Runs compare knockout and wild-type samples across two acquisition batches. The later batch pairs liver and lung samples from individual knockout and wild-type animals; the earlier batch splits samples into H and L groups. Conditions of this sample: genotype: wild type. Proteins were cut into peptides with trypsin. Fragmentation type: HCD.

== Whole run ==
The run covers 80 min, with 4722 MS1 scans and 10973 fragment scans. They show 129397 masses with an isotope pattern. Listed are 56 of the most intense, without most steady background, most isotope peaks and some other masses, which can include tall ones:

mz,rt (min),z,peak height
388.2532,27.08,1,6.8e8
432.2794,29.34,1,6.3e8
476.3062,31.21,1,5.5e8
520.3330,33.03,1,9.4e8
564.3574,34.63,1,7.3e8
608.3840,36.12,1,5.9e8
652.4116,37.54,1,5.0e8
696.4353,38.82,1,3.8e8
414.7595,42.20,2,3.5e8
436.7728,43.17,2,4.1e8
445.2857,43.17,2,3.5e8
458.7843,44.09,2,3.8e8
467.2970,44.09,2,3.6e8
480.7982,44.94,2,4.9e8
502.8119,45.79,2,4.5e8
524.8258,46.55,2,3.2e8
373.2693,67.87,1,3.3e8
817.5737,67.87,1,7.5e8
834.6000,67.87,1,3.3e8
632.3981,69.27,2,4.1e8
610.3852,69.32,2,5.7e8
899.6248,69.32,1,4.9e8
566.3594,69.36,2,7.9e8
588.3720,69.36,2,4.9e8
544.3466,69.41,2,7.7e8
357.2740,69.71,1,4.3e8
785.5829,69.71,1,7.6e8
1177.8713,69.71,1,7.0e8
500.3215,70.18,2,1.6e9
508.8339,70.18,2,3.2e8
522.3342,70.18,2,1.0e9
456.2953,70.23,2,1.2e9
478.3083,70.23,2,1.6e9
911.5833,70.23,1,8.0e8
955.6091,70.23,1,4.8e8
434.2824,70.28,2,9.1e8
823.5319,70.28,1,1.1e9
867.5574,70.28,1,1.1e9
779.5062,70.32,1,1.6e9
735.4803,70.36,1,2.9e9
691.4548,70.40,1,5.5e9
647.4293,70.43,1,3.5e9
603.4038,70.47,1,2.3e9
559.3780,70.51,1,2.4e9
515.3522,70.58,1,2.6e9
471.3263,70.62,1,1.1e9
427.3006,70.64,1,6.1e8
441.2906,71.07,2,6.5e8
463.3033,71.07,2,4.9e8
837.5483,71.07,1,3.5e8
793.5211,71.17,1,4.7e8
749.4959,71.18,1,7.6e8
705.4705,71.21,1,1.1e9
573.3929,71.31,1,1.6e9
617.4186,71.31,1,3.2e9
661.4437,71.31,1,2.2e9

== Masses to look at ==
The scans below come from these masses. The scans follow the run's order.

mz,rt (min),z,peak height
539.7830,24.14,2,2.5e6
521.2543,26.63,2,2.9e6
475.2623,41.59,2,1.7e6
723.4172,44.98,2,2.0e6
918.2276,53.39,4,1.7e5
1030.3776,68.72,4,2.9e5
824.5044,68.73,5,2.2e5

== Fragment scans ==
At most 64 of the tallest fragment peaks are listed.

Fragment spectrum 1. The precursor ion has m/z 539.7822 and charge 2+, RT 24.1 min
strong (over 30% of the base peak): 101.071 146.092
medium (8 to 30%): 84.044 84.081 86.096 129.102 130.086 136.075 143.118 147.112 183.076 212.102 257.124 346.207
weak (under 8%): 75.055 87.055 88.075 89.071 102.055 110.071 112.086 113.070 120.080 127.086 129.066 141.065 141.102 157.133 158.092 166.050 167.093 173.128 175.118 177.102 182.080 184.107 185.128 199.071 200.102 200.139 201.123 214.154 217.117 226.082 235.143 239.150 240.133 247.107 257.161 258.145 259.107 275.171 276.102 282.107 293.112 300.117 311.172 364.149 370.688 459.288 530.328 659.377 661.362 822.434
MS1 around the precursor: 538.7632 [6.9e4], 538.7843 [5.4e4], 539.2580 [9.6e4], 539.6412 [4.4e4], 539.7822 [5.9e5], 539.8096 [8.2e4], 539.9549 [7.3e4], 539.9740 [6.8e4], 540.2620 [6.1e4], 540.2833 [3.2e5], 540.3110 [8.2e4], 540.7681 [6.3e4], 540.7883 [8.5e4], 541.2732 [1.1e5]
Peak assignments: {"84.04": "E-18 immonium", "84.08": "K-17 immonium", "86.10": "L/I immonium", "101.07": "a1", "102.06": "E immonium", "129.07": "b1", "129.10": "y1-18", "130.09": "y1-17", "136.08": "Y immonium", "147.11": "y1", "157.13": "int AL-28", "185.13": "int AL", "200.10": "int AQ", "257.12": "b2", "257.16": "y2-18", "258.15": "y2-17", "275.17": "y2", "293.11": "int YE", "346.21": "y3", "364.15": "int YEA", "459.29": "y4", "530.33": "y5", "659.38": "y6", "822.43": "y7"}
Candidate: (cam)-AQYEALAQK
ID confidence: high
Close rivals: nothing close

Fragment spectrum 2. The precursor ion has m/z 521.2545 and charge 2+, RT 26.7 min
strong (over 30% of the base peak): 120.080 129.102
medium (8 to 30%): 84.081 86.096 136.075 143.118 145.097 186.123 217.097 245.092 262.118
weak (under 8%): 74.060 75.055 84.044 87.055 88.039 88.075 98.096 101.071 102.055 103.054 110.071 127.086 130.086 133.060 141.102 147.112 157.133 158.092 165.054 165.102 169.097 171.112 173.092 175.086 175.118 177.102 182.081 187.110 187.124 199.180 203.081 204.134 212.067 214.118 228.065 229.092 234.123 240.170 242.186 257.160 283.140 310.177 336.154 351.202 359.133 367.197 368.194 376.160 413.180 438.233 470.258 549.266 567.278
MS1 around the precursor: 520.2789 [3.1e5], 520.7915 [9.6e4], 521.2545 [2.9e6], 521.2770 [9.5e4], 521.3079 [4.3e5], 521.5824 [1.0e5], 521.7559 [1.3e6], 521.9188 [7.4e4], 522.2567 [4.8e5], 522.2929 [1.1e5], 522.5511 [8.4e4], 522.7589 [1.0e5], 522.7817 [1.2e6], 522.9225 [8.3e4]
Peak assignments: {"84.04": "E-18 immonium", "84.08": "K-17 immonium", "87.06": "N immonium", "102.06": "E immonium", "120.08": "F immonium", "136.08": "Y immonium", "182.08": "y1", "234.12": "a2", "245.09": "b2-17", "257.16": "int AGK", "262.12": "b2", "310.18": "y2", "359.13": "b3-17", "367.20": "y3", "376.16": "b3", "438.23": "y4", "549.27": "y5-18", "567.28": "y5"}
Candidate: FNNVEAGKY
ID confidence: very high
Close rivals: nothing close

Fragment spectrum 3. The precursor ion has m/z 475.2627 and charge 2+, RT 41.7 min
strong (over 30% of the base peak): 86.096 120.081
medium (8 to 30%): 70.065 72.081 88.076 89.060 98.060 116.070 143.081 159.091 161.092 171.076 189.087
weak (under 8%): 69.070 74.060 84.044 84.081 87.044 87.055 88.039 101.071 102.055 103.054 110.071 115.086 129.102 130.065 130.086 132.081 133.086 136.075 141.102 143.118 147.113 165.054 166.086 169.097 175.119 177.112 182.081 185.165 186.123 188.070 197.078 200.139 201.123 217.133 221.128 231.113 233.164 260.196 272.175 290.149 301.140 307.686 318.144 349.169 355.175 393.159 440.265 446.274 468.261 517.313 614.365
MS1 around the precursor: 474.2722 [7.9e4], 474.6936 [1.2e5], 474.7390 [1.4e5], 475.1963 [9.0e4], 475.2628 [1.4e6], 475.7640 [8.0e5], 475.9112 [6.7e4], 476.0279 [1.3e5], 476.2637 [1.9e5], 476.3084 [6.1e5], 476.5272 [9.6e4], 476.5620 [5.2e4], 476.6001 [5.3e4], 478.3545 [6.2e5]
Peak assignments: {"70.07": "P immonium", "74.06": "T immonium", "84.08": "K-17 immonium", "86.10": "L/I immonium", "120.08": "F immonium", "129.10": "y1-18", "130.09": "y1-17", "141.10": "int PA-28", "147.11": "y1", "159.09": "W immonium", "161.09": "a2", "169.10": "int PA", "171.08": "b2-18", "189.09": "b2", "260.20": "y2", "307.69": "y5^2", "318.14": "b3-18", "355.18": "int PAW", "446.27": "y3", "468.26": "int PAWL", "517.31": "y4", "614.37": "y5"}
Candidate: STFPAWLK
ID confidence: very high
Close rivals: nothing close

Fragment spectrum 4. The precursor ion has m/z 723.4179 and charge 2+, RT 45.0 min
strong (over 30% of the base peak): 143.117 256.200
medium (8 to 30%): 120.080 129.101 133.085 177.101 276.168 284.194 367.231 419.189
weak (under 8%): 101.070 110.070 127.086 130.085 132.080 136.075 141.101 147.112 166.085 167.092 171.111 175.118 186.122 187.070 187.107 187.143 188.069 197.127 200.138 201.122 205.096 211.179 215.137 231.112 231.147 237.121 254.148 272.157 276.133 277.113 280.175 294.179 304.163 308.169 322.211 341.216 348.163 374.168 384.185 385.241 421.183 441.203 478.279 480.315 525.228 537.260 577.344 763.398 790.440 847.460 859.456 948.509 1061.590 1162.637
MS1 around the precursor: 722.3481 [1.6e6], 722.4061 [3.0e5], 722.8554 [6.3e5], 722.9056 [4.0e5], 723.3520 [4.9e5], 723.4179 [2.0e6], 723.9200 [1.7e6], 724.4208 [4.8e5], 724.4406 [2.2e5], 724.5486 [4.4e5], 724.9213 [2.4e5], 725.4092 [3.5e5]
Peak assignments: {"120.08": "F immonium", "129.10": "y1-18", "130.09": "y1-17", "143.12": "a1", "147.11": "y1", "171.11": "b1", "187.14": "int IT-28", "197.13": "int IT-18", "215.14": "int IT", "254.15": "int LTG-18", "256.20": "a2", "272.16": "int LTG", "276.17": "y2-18", "284.19": "b2", "294.18": "y2", "367.23": "b3-18", "384.19": "int PTNA", "385.24": "b3", "480.32": "b4-18", "790.44": "y7", "847.46": "y8", "948.51": "y9", "1061.59": "y10", "1162.64": "y11"}
Candidate: (cam)-IITLTGPTNAIFK
ID confidence: high
Close rivals: nothing close

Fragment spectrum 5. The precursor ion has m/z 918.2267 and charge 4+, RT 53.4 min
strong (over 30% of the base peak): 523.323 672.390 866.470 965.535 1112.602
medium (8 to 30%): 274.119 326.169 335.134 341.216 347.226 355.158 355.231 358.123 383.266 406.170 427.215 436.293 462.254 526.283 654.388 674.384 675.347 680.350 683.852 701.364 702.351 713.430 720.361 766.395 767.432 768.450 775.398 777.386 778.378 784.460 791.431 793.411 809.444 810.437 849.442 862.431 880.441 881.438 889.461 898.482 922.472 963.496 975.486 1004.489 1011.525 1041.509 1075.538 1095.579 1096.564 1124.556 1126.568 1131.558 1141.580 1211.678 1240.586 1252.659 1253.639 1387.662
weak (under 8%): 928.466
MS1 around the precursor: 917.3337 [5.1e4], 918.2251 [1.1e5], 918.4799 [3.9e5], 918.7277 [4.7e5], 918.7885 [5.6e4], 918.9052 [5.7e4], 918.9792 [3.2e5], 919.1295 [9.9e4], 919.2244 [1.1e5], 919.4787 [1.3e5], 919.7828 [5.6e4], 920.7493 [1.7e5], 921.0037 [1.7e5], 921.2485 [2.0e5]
Peak assignments: {"274.12": "int C(cam)L", "326.17": "int PLD", "341.22": "int NLL", "347.23": "y3", "355.23": "int LLAG", "358.12": "b3", "427.22": "int PLDT", "436.29": "int PKPI", "462.25": "y4", "523.32": "int PKPIS", "526.28": "int PLDTV", "654.39": "y6-18", "672.39": "y6", "675.35": "b12-17^2", "680.35": "b20^3", "683.85": "b12^2", "713.43": "int PFKNLL", "775.40": "b7-18", "791.43": "y7-18", "793.41": "b7", "809.44": "y7", "849.44": "y24^3", "862.43": "b8-18", "866.47": "y8", "880.44": "b8", "881.44": "b8 M+1", "889.46": "b17^2", "898.48": "y25^3", "965.54": "y9", "975.49": "y18^2", "1011.53": "b20-17^2", "1095.58": "y10-17", "1096.56": "a10", "1112.60": "y10", "1124.56": "b10", "1211.68": "y11", "1252.66": "b11"}
Candidate: (ac)-ADEPKPISPFKNLLAGGFGGM(ox)C(cam)LVFVGHPLDTVK
ID confidence: very high
Close rivals: nothing close

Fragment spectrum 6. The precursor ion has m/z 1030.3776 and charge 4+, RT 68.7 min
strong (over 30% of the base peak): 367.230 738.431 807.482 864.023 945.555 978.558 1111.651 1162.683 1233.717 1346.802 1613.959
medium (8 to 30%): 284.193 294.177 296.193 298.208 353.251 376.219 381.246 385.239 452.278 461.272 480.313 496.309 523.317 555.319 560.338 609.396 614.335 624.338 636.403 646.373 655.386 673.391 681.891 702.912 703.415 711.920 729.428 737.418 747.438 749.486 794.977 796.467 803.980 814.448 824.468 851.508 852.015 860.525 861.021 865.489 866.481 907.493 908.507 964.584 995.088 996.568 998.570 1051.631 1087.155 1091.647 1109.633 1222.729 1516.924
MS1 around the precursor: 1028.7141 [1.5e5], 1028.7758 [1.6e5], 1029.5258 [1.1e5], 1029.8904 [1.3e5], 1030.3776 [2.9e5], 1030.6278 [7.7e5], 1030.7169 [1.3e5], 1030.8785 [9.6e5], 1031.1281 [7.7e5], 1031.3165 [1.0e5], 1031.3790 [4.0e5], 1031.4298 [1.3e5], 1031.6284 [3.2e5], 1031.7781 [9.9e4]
Peak assignments: {"284.19": "int ALV", "298.21": "b3", "367.23": "b4-18", "376.22": "int LVY", "381.25": "int LPGI", "385.24": "b4", "480.31": "b5-18", "496.31": "int PITAL", "523.32": "int PGILAA", "614.34": "int PNRVF", "624.34": "y5", "702.91": "b13-18^2", "703.42": "b13-18^2 M+1", "711.92": "b13^2", "737.42": "y6", "738.43": "b14-18^2", "747.44": "b14^2", "794.98": "b15-18^2", "803.98": "b15^2", "807.48": "y15^2", "851.51": "b16-18^2", "852.02": "b16-17^2", "860.53": "b16^2", "861.02": "b16^2 M+1", "864.02": "y16^2", "945.56": "y17^2", "964.58": "b9", "978.56": "y8", "995.09": "y18^2", "1051.63": "y19^2", "1087.16": "y20^2", "1091.65": "y9", "1111.65": "b10", "1162.68": "y10", "1233.72": "y11", "1346.80": "y12", "1613.96": "y15"}
Candidate: LAISIPNRVFPITALILLALVYLPGILAAILQLYRGTK
ID confidence: high
Close rivals: nothing close

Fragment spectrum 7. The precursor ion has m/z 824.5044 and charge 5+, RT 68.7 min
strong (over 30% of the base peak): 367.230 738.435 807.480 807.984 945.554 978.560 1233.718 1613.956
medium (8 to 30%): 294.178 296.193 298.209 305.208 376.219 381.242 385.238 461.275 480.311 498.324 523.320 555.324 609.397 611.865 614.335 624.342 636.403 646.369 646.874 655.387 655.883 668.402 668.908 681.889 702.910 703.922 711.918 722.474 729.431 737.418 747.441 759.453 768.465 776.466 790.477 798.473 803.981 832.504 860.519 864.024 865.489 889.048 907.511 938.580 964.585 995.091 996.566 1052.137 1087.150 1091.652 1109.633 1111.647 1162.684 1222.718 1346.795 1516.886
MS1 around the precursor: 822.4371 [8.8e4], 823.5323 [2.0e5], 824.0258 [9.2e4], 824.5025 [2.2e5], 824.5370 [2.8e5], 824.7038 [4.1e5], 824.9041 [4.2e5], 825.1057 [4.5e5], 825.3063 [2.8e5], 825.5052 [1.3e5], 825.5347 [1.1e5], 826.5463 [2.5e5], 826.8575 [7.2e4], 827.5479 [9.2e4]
The same neutral mass as scan 6, at another charge and at about the same time. Shared peaks include scan 6's y11, y12, y15, y15^2, y16^2, y17^2, y18^2 and y20^2.
Peak assignments: {"298.21": "b3", "367.23": "b4-18", "376.22": "int LVY", "385.24": "b4", "461.28": "y4", "480.31": "b5-18", "498.32": "b5", "523.32": "int PGILAA", "614.34": "int PNRVF", "624.34": "y5", "702.91": "b13-18^2", "711.92": "b13^2", "737.42": "y6", "738.44": "b14-18^2", "747.44": "b14^2", "798.47": "y15-18^2", "803.98": "b15^2", "807.48": "y15^2", "807.98": "y15^2 M+1", "860.52": "b16^2", "864.02": "y16^2", "865.49": "y7", "945.55": "y17^2", "964.59": "b9", "978.56": "y8", "995.09": "y18^2", "1087.15": "y20^2", "1091.65": "y9", "1111.65": "b10", "1162.68": "y10", "1233.72": "y11", "1346.80": "y12", "1516.89": "y14", "1613.96": "y15"}
Candidate: LAISIPNRVFPITALILLALVYLPGILAAILQLYRGTK
ID confidence: high
Close rivals: nothing close

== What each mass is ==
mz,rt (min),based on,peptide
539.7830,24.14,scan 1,(cam)-AQYEALAQK
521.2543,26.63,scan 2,FNNVEAGKY
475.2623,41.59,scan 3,STFPAWLK
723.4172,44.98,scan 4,(cam)-IITLTGPTNAIFK
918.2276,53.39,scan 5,(ac)-ADEPKPISPFKNLLAGGFGGM(ox)C(cam)LVFVGHPLDTVK
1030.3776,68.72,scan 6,LAISIPNRVFPITALILLALVYLPGILAAILQLYRGTK
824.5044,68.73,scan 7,LAISIPNRVFPITALILLALVYLPGILAAILQLYRGTK